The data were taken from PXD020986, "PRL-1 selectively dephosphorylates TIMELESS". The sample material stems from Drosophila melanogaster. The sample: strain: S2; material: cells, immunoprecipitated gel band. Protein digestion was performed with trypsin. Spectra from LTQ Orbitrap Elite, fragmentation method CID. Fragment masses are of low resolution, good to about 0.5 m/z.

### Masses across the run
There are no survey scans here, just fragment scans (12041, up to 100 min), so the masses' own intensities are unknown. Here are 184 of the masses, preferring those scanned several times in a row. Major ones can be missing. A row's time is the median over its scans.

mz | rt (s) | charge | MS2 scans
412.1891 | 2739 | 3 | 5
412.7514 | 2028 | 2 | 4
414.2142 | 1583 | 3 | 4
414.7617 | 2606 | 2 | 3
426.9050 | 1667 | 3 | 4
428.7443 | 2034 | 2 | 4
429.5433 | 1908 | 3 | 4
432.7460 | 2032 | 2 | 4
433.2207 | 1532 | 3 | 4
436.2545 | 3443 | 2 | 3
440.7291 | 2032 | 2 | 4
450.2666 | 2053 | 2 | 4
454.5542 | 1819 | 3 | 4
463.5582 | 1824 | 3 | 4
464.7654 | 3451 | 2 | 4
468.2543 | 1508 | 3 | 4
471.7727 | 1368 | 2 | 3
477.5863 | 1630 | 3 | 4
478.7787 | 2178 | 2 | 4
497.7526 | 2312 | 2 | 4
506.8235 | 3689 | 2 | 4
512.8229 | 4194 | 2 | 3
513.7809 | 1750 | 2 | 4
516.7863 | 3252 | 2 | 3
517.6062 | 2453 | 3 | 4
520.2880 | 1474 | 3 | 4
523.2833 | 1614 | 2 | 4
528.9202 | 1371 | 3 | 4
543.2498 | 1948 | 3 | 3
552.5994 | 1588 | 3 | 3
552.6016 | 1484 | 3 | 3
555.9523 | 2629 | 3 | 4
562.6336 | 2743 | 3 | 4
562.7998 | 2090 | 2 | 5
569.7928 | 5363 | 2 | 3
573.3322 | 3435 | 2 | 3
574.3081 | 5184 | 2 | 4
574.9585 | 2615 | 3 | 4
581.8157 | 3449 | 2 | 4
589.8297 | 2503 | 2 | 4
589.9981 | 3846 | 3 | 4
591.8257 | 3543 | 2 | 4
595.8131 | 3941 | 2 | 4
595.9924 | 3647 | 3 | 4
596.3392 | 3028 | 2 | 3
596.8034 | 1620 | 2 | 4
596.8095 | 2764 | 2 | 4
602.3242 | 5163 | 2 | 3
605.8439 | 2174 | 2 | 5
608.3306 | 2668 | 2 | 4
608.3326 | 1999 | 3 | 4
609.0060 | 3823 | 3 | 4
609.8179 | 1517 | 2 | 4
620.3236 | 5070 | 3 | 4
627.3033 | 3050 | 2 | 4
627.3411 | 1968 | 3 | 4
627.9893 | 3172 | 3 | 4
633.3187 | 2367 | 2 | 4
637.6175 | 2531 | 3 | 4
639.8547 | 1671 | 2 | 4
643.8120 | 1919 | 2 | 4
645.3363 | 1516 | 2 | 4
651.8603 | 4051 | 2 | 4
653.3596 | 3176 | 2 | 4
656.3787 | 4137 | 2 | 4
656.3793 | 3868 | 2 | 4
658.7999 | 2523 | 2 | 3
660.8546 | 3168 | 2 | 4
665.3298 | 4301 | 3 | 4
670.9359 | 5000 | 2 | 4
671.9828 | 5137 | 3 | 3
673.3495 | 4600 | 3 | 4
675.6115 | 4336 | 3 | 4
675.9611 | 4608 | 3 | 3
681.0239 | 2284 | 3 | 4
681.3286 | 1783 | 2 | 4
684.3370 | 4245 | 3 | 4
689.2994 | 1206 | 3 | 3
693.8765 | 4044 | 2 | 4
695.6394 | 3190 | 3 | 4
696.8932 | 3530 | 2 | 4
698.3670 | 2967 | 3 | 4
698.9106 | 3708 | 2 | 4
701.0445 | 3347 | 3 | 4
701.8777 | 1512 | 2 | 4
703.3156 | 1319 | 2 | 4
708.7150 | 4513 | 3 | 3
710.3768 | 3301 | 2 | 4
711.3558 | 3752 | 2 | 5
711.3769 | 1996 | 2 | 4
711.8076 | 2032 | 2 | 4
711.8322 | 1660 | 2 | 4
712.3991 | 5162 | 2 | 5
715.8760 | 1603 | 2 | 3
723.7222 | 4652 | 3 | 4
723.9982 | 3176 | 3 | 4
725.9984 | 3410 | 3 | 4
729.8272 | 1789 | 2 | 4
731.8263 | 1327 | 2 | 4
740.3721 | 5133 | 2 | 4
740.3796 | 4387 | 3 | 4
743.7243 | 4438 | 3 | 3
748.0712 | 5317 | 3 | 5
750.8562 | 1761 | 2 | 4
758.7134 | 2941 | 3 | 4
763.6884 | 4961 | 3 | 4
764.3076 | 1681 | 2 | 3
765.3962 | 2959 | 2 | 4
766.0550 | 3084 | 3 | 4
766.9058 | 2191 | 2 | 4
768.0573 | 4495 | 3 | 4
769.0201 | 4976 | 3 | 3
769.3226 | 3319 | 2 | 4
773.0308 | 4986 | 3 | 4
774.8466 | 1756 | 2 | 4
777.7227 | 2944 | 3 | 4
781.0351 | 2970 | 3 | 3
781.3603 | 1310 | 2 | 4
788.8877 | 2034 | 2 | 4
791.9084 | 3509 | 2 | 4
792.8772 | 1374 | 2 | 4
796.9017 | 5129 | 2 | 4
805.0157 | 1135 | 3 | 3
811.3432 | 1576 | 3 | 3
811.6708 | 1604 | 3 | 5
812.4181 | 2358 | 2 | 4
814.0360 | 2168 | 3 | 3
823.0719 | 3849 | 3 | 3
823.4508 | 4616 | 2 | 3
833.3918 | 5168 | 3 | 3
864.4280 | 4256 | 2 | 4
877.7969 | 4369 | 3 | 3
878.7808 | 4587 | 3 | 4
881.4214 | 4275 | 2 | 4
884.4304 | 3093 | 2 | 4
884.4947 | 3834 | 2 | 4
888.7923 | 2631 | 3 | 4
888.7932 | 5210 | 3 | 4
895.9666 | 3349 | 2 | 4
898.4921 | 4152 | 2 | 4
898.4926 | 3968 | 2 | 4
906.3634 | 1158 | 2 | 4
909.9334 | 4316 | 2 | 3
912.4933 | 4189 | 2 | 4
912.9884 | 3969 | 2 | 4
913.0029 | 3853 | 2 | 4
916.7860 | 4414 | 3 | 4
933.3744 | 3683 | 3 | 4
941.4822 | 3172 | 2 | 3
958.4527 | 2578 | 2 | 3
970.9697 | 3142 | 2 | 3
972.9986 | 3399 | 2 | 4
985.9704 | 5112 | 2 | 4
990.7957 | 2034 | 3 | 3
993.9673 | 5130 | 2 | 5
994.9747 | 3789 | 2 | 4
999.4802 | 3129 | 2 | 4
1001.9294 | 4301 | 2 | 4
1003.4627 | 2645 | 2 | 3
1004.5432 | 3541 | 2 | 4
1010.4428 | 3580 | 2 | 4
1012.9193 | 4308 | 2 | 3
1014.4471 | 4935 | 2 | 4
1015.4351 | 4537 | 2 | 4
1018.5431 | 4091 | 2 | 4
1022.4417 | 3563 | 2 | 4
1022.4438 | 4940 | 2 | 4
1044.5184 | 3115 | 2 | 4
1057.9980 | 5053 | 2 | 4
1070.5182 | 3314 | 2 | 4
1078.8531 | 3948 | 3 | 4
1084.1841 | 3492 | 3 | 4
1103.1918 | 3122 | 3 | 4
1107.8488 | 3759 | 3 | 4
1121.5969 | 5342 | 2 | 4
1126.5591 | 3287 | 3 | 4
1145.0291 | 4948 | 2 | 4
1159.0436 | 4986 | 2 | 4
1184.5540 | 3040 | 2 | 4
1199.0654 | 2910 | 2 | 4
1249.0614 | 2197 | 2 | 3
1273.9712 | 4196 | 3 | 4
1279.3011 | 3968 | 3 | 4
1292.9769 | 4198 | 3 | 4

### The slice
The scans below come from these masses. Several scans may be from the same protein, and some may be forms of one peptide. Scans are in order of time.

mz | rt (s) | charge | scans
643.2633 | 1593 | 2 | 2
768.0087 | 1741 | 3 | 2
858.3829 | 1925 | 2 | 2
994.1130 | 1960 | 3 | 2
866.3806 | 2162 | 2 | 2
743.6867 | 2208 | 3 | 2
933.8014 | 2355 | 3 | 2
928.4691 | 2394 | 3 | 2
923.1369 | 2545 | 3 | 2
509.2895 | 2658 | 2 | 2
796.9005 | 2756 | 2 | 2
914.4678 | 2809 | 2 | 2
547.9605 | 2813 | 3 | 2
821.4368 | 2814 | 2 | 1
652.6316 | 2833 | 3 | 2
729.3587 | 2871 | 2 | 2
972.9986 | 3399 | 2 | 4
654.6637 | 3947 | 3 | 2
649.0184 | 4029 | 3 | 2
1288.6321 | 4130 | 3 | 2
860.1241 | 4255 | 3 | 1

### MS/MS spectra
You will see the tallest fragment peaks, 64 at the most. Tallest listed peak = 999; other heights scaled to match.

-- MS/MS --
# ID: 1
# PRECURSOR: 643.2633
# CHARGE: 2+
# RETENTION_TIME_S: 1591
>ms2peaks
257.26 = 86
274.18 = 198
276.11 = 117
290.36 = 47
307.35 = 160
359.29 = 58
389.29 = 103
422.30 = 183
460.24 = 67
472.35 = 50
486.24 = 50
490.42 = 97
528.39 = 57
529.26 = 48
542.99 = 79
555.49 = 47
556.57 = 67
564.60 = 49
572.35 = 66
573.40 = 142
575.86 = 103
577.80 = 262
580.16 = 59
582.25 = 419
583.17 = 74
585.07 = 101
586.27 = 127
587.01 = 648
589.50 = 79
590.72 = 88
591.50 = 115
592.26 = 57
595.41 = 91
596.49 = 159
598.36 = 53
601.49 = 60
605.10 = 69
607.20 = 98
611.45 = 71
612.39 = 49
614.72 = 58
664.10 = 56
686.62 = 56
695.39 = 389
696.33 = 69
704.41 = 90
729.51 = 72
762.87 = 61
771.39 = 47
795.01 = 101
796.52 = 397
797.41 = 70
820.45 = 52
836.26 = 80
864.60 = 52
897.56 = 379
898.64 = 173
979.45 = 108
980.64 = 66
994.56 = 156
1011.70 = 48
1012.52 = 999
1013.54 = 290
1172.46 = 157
What each peak is:
307.35 → y2
422.30 → y3
582.25 → y4
695.39 → y5
796.52 → y6
897.56 → y7
1012.52 → y8
1172.46 → y9
587.01 → y9²⁺
274.18 → b2
389.29 → b3
490.42 → b4
591.50 → b5
704.41 → b6
864.60 → b7
979.45 → b8
290.36 → y2-NH3
994.56 → y8-H2O
472.35 → b4-H2O
573.40 → b5-H2O
583.17 → y4 M+1
696.33 → y5 M+1
797.41 → y6 M+1
898.64 → y7 M+1
980.64 → b8 M+1
1013.54 → y8 M+1
Best match: IC[+57.0215]N[+0.9840]TTLC[+57.0215]DC[+57.0215]K (very high, 99%)

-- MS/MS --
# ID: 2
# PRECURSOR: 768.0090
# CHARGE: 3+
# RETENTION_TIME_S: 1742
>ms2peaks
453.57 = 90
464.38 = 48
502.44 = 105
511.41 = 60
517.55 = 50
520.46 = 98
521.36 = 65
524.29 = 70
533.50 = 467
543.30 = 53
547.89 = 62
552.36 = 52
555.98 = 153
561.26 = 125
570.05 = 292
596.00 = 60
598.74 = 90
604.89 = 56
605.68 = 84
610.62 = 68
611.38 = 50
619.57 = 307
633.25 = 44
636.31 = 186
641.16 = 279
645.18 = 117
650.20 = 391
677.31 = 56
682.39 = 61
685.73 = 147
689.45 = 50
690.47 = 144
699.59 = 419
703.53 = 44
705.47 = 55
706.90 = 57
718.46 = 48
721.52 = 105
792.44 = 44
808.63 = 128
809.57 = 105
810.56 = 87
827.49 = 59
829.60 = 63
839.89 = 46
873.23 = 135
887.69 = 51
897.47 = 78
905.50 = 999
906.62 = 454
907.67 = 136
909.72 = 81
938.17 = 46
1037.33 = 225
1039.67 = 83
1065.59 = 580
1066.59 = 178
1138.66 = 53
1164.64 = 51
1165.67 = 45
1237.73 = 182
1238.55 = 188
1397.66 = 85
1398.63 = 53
What each peak is:
650.20 → y6
721.52 → y7
808.63 → y8
905.50 → y9
453.57 → y9²⁺
1065.59 → y10
533.50 → y10²⁺
1164.64 → y11
689.45 → y13²⁺
605.68 → y17³⁺
1037.33 → y19²⁺
1039.67 → b9
520.46 → b9²⁺
1138.66 → b10
570.05 → b10²⁺
1237.73 → b11
619.57 → b11²⁺
1397.66 → b12
699.59 → b12²⁺
703.53 → y7-H2O
887.69 → y9-H2O
690.47 → b12-H2O²⁺
897.47 → a8
906.62 → y9 M+1
1066.59 → y10 M+1
1165.67 → y11 M+1
1398.63 → b12 M+1
Best match: TQVC[+57.0215]DHPSNVVC[+57.0215]PSAESASTR (very high, 99%)

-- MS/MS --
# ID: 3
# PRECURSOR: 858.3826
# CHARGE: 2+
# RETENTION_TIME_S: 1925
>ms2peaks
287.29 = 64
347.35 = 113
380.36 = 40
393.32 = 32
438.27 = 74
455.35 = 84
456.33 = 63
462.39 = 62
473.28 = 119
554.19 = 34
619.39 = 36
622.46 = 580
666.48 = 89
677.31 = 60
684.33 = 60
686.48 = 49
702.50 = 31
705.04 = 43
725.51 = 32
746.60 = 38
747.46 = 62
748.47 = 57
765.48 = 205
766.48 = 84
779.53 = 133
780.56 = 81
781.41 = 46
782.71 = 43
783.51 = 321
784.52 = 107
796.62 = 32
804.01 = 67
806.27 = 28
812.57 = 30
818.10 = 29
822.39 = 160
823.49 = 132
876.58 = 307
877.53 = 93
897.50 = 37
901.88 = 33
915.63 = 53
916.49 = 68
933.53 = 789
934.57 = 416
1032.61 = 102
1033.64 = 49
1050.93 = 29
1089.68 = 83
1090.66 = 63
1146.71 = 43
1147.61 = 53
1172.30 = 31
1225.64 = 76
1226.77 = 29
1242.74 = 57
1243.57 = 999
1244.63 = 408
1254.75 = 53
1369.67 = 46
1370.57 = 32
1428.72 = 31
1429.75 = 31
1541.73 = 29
What each peak is:
347.35 → y3
462.39 → y4
779.53 → y7
876.58 → y8
933.53 → y9
1032.61 → y10
1089.68 → y11
1146.71 → y12
1243.57 → y13
622.46 → y13²⁺
686.48 → y14²⁺
1428.72 → y15
473.28 → b5
684.33 → b8
783.51 → b9
1254.75 → b14
1369.67 → b15
1541.73 → b17
915.63 → y9-H2O
916.49 → y9-NH3
1225.64 → y13-H2O
455.35 → b5-H2O
822.39 → b10-H2O
812.57 → a10
666.48 → y6 or b8-H2O
765.48 → b9-H2O or y16²⁺
780.56 → y7 M+1
784.52 → b9 M+1
877.53 → y8 M+1
934.57 → y9 M+1
1244.63 → y13 M+1
1370.57 → b15 M+1
1429.75 → y15 M+1
Best match: GETGQPGGVGPP[+15.9949]GFDGDR (high, 85%)

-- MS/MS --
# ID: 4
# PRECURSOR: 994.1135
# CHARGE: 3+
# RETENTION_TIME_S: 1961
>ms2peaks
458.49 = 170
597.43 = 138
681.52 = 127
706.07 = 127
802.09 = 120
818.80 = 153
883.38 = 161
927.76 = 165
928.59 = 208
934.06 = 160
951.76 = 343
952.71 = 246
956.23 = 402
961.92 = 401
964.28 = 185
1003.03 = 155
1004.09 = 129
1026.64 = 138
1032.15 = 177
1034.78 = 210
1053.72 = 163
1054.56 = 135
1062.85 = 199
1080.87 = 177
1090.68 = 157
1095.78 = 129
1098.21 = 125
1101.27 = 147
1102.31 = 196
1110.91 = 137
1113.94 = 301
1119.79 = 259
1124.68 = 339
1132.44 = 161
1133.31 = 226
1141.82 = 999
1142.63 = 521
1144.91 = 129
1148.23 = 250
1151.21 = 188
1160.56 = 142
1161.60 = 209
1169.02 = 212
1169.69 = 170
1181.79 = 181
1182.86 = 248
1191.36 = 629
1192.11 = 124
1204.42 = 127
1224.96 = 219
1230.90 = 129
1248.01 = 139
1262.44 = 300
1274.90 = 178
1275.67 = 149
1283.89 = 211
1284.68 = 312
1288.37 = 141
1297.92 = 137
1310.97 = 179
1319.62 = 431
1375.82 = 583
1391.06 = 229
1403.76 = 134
What each peak is: none
Best match: not identified

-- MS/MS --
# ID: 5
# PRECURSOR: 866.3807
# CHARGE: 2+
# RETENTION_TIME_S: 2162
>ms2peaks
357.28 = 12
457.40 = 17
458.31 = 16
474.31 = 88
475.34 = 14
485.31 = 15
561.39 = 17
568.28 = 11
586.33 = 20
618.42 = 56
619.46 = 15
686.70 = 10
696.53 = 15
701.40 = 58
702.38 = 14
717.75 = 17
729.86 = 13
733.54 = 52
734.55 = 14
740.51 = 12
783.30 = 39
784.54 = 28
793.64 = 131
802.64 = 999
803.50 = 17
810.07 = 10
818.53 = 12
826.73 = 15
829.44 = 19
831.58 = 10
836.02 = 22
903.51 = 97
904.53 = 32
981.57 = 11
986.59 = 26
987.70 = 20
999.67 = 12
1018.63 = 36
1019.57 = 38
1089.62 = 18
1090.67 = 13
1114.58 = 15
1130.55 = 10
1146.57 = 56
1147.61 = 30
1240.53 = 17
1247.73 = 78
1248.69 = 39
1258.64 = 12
What each peak is:
474.31 → y4
561.39 → y5
618.42 → y6
733.54 → y7
903.51 → y9
1018.63 → y10
1146.57 → y12
1247.73 → y13
802.64 → y16²⁺
586.33 → b6
1258.64 → b14
793.64 → y16-H2O²⁺
475.34 → y4 M+1
619.46 → y6 M+1
734.55 → y7 M+1
904.53 → y9 M+1
1147.61 → y12 M+1
1248.69 → y13 M+1
Best match: GAP[+15.9949]GWTGADGLDGSP[+15.9949]GER (moderate, 75%)

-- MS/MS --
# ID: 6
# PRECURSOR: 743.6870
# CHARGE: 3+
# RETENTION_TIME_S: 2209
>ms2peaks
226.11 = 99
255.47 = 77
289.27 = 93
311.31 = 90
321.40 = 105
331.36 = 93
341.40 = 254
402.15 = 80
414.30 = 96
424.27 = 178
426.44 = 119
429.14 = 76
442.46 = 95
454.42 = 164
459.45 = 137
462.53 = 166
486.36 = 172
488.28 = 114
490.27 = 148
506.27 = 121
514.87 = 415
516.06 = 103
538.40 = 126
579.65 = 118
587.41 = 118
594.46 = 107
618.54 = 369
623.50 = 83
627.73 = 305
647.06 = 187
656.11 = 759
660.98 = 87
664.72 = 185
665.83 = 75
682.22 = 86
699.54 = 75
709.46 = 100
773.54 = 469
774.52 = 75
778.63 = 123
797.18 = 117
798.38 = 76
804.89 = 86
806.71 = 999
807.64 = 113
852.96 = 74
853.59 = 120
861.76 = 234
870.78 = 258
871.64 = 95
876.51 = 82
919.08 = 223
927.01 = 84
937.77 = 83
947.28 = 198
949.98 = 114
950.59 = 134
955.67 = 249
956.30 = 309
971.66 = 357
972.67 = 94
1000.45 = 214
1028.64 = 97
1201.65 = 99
What each peak is:
331.36 → y3
402.15 → y4
459.45 → y5
587.41 → y6
773.54 → y8
971.66 → y10
486.36 → y10²⁺
1028.64 → y11
514.87 → y11²⁺
627.73 → y13²⁺
656.11 → y14²⁺
806.71 → y17²⁺
870.78 → y18²⁺
927.01 → y19²⁺
955.67 → y20²⁺
490.27 → b5
618.54 → b6
1201.65 → b12
949.98 → b20²⁺
442.46 → y5-NH3
699.54 → y7-NH3
774.52 → y8 M+1
972.67 → y10 M+1
Best match: GYVGLQGDEGPQGPTGEQGAVGR (very high, 99%)

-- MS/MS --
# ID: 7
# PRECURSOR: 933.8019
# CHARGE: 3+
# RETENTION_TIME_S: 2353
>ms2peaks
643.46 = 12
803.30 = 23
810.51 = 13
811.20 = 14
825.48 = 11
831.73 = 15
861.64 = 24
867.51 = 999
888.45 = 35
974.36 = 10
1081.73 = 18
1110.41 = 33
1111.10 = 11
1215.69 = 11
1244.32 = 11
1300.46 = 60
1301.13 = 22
What each peak is:
803.30 → y16²⁺
888.45 → y18²⁺
1300.46 → y27²⁺
867.51 → y27³⁺
Best match: SLP[+15.9949]GPIGSQGDIGPP[+15.9949]GEQGPP[+15.9949]GLP[+15.9949]GKP[+15.9949]GR (very low, 25%)

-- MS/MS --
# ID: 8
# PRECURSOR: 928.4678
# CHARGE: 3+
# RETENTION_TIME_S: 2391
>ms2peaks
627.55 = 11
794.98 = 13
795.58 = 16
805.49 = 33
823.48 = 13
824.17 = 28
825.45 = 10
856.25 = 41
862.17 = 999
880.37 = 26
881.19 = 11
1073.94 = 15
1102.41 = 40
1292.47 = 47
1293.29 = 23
What each peak is: none
Best match: no peptide assigned

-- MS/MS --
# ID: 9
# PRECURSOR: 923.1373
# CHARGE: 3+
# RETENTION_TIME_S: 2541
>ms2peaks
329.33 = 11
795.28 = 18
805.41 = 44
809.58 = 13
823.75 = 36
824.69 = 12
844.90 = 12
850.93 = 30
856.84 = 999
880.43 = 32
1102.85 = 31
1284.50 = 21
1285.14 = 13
What each peak is: none
Best match: unidentified

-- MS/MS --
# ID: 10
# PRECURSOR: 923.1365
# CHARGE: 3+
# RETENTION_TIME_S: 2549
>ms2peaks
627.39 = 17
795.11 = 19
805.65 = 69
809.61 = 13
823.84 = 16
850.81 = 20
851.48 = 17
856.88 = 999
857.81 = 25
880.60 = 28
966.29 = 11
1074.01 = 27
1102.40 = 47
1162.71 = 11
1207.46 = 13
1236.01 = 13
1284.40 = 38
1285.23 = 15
What each peak is:
1074.01 → y22²⁺
1102.40 → y23²⁺
1284.40 → y27²⁺
856.88 → y27³⁺
Best match: SLPGPIGSQGDIGPP[+15.9949]GEQGPP[+15.9949]GLP[+15.9949]GKPGR (very low, 15%); alternatively SLPGPIGSQGDIGPP[+15.9949]GEQGPP[+15.9949]GLPGKP[+15.9949]GR (very low, 15%)
The site of the modification is ambiguous.

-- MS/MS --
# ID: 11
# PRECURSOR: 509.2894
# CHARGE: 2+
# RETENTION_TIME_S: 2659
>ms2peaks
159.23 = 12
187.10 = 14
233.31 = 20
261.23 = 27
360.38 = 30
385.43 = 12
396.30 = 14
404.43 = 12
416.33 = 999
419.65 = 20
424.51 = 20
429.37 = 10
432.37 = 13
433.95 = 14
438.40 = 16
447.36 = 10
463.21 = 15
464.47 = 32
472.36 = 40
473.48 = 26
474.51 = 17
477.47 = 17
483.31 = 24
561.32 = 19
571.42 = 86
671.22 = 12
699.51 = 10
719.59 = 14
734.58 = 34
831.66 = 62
What each peak is: none
Best match: unidentified

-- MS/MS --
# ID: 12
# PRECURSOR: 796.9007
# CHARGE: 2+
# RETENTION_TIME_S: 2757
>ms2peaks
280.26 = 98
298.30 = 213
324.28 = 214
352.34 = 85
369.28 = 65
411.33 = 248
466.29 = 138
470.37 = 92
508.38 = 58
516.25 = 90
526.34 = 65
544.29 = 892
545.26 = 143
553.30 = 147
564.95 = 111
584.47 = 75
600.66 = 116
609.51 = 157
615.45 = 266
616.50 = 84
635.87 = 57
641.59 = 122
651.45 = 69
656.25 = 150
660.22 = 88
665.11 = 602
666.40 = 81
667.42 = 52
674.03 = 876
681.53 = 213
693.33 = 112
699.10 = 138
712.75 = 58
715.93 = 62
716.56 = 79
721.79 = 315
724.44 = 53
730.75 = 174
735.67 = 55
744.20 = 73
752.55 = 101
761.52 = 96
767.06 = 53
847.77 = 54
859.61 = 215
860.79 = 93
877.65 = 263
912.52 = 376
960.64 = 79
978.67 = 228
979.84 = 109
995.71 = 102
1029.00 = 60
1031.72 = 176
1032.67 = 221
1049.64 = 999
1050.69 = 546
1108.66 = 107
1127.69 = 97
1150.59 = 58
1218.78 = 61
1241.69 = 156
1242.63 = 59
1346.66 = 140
What each peak is: none
Best match: no reliable match

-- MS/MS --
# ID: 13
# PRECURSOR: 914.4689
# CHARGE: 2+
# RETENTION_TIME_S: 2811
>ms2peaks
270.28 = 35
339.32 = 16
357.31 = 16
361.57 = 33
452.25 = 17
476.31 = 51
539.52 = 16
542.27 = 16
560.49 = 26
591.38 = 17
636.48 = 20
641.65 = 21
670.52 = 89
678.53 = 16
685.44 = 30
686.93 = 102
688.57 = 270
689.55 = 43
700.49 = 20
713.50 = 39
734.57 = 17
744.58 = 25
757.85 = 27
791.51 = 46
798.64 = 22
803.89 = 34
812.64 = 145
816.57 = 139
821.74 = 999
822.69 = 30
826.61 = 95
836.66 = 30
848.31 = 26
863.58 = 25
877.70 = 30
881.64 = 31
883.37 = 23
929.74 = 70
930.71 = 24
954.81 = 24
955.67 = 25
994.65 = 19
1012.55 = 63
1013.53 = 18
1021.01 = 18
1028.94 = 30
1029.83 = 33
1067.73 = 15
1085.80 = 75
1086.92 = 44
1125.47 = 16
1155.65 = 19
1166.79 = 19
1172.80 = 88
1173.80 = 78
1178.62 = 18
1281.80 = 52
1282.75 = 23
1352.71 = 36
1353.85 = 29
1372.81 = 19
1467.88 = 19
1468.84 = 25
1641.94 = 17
What each peak is:
361.57 → y3
476.31 → y4
591.38 → y5
688.57 → y6
816.57 → y7
929.74 → y8
1085.80 → y10
1172.80 → y11
686.93 → y13²⁺
744.58 → y14²⁺
821.74 → y16²⁺
1012.55 → b11
1352.71 → b14
1467.88 → b15
670.52 → y6-H2O
798.64 → y7-H2O
812.64 → y16-H2O²⁺
881.64 → b10-H2O
994.65 → b11-H2O
689.55 → y6 M+1
930.71 → y8 M+1
1013.53 → b11 M+1
1086.92 → y10 M+1
1173.80 → y11 M+1
1353.85 → b14 M+1
Best match: GEPGDSLSGVLKPDDTLK (very high, 99%)

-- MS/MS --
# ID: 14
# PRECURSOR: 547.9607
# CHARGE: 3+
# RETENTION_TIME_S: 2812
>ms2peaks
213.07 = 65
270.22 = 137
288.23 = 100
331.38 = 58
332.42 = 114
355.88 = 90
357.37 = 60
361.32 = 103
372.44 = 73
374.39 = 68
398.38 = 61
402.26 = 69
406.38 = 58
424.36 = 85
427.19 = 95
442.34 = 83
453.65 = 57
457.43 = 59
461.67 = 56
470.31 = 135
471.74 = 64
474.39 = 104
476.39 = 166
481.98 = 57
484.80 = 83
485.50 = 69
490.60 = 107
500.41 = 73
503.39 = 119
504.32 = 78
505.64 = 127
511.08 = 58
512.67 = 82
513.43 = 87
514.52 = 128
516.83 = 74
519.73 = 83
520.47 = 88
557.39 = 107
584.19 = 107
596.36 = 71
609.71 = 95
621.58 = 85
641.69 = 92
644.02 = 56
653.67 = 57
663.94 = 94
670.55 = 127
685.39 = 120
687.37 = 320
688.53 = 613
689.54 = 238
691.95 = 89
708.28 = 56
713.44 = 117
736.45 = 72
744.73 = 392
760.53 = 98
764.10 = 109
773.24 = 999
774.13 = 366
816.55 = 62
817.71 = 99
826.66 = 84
Against scan 13, this peptide measures about 186.06 Da lighter. The peaks in common include scan 13's y3, y4, y6, y7, y13²⁺ and y14²⁺. Shifted by that mass: that scan's b11 to 826.66 (b9 here).
What each peak is:
361.32 → y3
476.39 → y4
688.53 → y6
816.55 → y7
687.37 → y13²⁺
744.73 → y14²⁺
773.24 → y15²⁺
270.22 → b3
470.31 → b5
557.39 → b6
713.44 → b8
826.66 → b9
584.19 → b12²⁺
641.69 → b13²⁺
691.95 → b14²⁺
596.36 → b7-H2O
442.34 → a5
689.54 → y6 M+1
Best match: PGDSLSGVLKPDDTLK (very high, 99%)

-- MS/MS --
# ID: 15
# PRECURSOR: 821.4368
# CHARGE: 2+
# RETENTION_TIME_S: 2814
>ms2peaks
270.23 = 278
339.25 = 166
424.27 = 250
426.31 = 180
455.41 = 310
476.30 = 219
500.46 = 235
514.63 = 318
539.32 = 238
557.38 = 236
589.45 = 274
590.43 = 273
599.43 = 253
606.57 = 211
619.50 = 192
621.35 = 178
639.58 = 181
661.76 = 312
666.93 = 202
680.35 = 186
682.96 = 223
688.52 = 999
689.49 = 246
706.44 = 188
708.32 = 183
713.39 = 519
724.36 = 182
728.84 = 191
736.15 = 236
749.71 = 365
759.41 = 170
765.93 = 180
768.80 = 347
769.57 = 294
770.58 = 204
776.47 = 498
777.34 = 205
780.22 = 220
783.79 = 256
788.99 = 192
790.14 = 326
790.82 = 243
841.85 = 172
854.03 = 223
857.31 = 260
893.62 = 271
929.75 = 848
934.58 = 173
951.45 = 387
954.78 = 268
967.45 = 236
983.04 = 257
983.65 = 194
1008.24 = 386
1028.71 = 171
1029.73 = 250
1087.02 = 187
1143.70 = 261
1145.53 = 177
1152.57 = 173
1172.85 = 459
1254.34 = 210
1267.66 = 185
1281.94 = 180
The same neutral mass as scan 14, at another charge and at about the same time. Recurring here: that scan's b3, b6, b8, y4 and y6.
What each peak is:
476.30 → y4
688.52 → y6
929.75 → y8
1028.71 → y9
1172.85 → y11
270.23 → b3
557.38 → b6
713.39 → b8
954.78 → b10
1281.94 → b13
339.25 → b4-H2O
539.32 → b6-H2O
689.49 → y6 M+1
Best match: PGDSLSGVLKPDDTLK (very high, 99%)

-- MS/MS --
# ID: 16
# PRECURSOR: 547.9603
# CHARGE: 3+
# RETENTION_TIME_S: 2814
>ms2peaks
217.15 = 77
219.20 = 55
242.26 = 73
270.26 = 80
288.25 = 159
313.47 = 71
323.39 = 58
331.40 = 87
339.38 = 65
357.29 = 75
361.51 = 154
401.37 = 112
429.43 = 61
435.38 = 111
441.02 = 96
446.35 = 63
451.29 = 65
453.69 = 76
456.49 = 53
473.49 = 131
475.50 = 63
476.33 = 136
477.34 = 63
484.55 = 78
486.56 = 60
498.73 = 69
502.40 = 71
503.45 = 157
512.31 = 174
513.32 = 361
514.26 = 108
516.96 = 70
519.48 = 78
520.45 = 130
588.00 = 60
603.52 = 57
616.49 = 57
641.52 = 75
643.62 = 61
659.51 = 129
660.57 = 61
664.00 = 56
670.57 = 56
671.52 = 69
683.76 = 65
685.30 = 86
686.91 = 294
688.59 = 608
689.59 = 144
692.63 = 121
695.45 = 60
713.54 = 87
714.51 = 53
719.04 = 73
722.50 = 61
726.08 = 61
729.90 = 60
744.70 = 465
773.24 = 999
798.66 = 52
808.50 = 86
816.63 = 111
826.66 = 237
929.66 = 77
The same neutral mass as scan 15, at another charge and at about the same time. Shared peaks include scan 15's b3, b8, y4, y6 and y8.
What each peak is:
361.51 → y3
476.33 → y4
688.59 → y6
816.63 → y7
929.66 → y8
643.62 → y12²⁺
686.91 → y13²⁺
744.70 → y14²⁺
773.24 → y15²⁺
270.26 → b3
713.54 → b8
826.66 → b9
641.52 → b13²⁺
670.57 → y6-H2O
671.52 → y6-NH3
339.38 → b4-H2O
689.59 → y6 M+1
Best match: PGDSLSGVLKPDDTLK (very high, 99%)

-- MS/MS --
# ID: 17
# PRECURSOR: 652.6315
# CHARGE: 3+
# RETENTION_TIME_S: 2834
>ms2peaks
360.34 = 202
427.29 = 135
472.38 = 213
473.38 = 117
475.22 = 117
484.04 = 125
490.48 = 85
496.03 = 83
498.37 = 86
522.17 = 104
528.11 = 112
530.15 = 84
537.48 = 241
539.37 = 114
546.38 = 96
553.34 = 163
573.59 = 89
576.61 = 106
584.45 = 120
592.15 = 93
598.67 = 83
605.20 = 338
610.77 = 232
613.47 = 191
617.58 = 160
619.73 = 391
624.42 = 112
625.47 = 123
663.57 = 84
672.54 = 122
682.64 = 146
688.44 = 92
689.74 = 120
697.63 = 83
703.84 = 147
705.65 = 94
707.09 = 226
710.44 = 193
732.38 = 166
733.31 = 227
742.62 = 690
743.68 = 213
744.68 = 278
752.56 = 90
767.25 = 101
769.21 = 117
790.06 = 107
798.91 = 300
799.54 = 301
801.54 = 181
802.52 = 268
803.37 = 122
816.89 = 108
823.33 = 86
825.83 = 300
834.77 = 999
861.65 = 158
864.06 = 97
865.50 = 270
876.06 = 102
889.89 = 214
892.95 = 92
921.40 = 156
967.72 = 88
What each peak is: none
Best match: unknown

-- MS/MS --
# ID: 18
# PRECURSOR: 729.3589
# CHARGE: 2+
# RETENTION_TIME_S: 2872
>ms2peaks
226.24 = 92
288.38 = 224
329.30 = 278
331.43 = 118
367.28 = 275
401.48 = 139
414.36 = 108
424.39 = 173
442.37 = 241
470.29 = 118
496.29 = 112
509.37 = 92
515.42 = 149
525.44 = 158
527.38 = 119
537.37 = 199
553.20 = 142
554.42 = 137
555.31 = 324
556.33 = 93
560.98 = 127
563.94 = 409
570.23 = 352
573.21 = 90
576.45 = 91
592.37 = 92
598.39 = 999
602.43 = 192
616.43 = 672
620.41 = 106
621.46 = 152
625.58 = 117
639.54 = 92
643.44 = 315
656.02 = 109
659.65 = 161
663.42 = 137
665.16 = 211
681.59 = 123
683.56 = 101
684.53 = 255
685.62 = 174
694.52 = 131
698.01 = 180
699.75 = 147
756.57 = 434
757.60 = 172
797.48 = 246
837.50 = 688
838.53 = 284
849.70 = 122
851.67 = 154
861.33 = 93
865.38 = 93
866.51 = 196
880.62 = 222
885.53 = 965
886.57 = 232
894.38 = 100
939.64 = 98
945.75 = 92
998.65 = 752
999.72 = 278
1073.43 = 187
What each peak is:
367.28 → y3
496.29 → y4
643.44 → y5
756.57 → y6
885.53 → y7
998.65 → y8
563.94 → y9²⁺
621.46 → y10²⁺
665.16 → y11²⁺
442.37 → b4-H2O
555.31 → b5-H2O
797.48 → b7-H2O
757.60 → y6 M+1
886.57 → y7 M+1
999.72 → y8 M+1
Best match: ESDKLELFEGYK (very high, 99%)

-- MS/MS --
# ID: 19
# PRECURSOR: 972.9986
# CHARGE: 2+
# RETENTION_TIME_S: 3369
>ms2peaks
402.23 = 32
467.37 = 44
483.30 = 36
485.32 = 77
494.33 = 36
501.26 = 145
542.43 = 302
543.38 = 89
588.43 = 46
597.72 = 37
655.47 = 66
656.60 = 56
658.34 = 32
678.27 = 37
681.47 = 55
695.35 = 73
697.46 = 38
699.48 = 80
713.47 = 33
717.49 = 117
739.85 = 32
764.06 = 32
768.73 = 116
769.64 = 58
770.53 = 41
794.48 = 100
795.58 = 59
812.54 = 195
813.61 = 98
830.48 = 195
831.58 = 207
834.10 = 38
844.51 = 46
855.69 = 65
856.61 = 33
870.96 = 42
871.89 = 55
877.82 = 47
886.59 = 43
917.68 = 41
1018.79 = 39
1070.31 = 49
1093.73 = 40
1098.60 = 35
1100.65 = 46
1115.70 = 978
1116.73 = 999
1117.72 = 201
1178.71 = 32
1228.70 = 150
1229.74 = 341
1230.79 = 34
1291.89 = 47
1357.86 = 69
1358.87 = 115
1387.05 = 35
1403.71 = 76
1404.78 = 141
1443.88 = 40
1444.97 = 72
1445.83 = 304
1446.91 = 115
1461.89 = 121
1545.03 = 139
What each peak is:
485.32 → y5
542.43 → y6
655.47 → y7
768.73 → y8
855.69 → y9
1018.79 → y10
1115.70 → y11
1228.70 → y12
1357.86 → y13
1444.97 → y14
402.23 → b5
501.26 → b6
588.43 → b7
717.49 → b8
830.48 → b9
1403.71 → b14
467.37 → y5-H2O
1098.60 → y11-NH3
483.30 → b6-H2O
699.48 → b8-H2O
812.54 → b9-H2O
543.38 → y6 M+1
769.64 → y8 M+1
813.61 → b9-H2O M+1
856.61 → y9 M+1
Best match: GDTGAVSELPYSLIGPP[+15.9949]GAK (moderate, 70%)

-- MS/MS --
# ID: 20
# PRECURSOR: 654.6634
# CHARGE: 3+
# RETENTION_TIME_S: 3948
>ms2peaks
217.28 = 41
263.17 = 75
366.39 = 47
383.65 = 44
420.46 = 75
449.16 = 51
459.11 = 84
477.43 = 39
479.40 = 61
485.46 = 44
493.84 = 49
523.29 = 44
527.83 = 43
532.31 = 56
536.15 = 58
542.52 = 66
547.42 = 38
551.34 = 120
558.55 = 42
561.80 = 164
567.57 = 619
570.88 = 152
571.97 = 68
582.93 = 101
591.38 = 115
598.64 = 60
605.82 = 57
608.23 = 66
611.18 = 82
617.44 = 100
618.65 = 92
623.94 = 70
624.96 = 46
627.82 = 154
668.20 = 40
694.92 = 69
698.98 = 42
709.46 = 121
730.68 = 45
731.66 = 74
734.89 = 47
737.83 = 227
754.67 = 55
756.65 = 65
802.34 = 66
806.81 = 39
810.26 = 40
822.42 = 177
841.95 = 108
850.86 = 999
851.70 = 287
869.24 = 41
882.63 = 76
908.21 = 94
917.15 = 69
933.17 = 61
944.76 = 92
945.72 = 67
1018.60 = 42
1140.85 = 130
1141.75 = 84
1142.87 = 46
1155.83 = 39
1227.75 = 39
What each peak is:
459.11 → y3
617.44 → y5
730.68 → y6
944.76 → y8
1140.85 → y10
570.88 → y10²⁺
627.82 → y11²⁺
737.83 → y13²⁺
850.86 → y15²⁺
567.57 → y15³⁺
908.21 → y16²⁺
263.17 → b2
822.42 → b7
1018.60 → b9
551.34 → b10-H2O²⁺
841.95 → y15-H2O²⁺ or y15-NH3²⁺
945.72 → y8 M+1
1141.75 → y10 M+1
Best match: M[+15.9949]DPEGYIPVTLIASFHR (very high, 99%)

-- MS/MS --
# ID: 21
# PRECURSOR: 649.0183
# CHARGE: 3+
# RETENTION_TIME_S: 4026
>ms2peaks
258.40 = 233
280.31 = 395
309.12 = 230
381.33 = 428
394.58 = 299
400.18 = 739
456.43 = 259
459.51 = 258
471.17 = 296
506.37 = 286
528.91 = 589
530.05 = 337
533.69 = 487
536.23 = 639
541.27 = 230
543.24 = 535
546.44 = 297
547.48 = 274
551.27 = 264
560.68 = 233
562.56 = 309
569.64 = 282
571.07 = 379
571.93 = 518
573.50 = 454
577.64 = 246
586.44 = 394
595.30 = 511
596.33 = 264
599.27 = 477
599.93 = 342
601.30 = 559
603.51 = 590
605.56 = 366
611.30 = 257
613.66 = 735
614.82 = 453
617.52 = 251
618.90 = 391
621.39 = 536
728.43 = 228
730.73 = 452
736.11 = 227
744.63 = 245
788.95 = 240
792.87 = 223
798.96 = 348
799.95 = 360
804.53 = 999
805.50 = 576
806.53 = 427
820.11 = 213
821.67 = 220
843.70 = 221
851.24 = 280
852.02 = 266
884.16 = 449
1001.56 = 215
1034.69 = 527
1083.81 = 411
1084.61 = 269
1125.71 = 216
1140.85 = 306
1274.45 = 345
What each peak is: none
Best match: unknown

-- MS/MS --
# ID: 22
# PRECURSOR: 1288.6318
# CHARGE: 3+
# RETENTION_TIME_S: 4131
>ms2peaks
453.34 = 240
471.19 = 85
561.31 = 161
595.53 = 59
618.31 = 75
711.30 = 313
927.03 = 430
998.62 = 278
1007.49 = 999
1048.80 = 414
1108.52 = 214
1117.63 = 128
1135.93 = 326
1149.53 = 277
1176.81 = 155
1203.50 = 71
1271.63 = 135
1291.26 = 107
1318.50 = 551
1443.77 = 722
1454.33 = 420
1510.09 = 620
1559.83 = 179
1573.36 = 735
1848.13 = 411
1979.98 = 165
What each peak is: none
Best match: no peptide assigned

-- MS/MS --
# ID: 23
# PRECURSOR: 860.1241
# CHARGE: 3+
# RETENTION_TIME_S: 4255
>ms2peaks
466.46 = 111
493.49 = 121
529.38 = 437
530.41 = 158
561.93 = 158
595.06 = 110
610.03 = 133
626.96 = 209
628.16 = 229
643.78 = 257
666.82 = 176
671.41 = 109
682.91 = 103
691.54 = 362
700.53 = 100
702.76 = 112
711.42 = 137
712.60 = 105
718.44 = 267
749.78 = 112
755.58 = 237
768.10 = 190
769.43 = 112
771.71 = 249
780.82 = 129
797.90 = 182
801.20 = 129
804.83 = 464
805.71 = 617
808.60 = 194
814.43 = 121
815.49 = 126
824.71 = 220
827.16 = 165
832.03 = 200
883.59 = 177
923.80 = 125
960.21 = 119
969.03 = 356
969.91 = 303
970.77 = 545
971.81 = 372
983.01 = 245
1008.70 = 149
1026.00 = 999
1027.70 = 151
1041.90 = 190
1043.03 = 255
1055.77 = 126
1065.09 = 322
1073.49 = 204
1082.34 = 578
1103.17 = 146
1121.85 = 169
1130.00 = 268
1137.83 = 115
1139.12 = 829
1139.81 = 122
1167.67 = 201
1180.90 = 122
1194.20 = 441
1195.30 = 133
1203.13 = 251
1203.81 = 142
What each peak is:
529.38 → y4
771.71 → y6
970.77 → y8
1139.81 → b11
626.96 → b12²⁺
691.54 → b13²⁺
755.58 → b14²⁺
804.83 → b15²⁺
969.03 → b18²⁺
1026.00 → b19²⁺
1082.34 → b20²⁺
530.41 → y4 M+1
971.81 → y8 M+1
Best match: TGGQRPPTQSELEQVAQELLLQR (very high, 99%)

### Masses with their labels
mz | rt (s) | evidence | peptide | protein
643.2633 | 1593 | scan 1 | IC[+57.0215]N[+0.9840]TTLC[+57.0215]DC[+57.0215]K | vkg
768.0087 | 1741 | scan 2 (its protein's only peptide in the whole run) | TQVC[+57.0215]DHPSNVVC[+57.0215]PSAESASTR | teq (rests on one peptide)
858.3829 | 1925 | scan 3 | GETGQPGGVGPP[+15.9949]GFDGDR | vkg
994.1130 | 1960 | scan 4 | no label | -
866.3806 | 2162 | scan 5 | GAP[+15.9949]GWTGADGLDGSP[+15.9949]GER (uncertain) | vkg, if the peptide is right
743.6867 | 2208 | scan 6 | GYVGLQGDEGPQGPTGEQGAVGR | vkg
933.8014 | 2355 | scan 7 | SLP[+15.9949]GPIGSQGDIGPP[+15.9949]GEQGPP[+15.9949]GLP[+15.9949]GKP[+15.9949]GR (only a guess) | vkg, if the peptide is right
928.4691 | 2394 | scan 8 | no label | -
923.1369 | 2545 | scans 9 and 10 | SLPGPIGSQGDIGPP[+15.9949]GEQGPP[+15.9949]GLP[+15.9949]GKPGR (only a guess) | vkg, if the peptide is right
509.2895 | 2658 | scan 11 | no label | -
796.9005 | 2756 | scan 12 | no label | -
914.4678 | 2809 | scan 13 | GEPGDSLSGVLKPDDTLK | vkg
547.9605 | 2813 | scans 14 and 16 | PGDSLSGVLKPDDTLK | vkg
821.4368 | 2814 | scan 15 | PGDSLSGVLKPDDTLK | vkg
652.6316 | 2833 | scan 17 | no label | -
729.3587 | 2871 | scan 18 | ESDKLELFEGYK | larp
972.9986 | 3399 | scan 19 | GDTGAVSELPYSLIGPP[+15.9949]GAK (uncertain) | vkg, if the peptide is right
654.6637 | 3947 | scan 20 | M[+15.9949]DPEGYIPVTLIASFHR | larp
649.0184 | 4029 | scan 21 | no label | -
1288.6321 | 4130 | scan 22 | no label | -
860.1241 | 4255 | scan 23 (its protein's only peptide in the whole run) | TGGQRPPTQSELEQVAQELLLQR | mask (rests on one peptide)

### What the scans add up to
- Scans 1, 3, 6, 13, 14, 15 and 16: 5 peptides of Viking, isoform A (vkg, Q9VMV5). These scans cover residues 32-41, 173-190, 235-252 and 256-278 of its 1940 residues. Scans 5, 7, 10 and 19 may belong here too.
- Scans 18 and 20: 2 peptides of La-related protein 1 (larp, Q9VAW5). These scans cover residues 756-772 and 789-800 of its 1673 residues.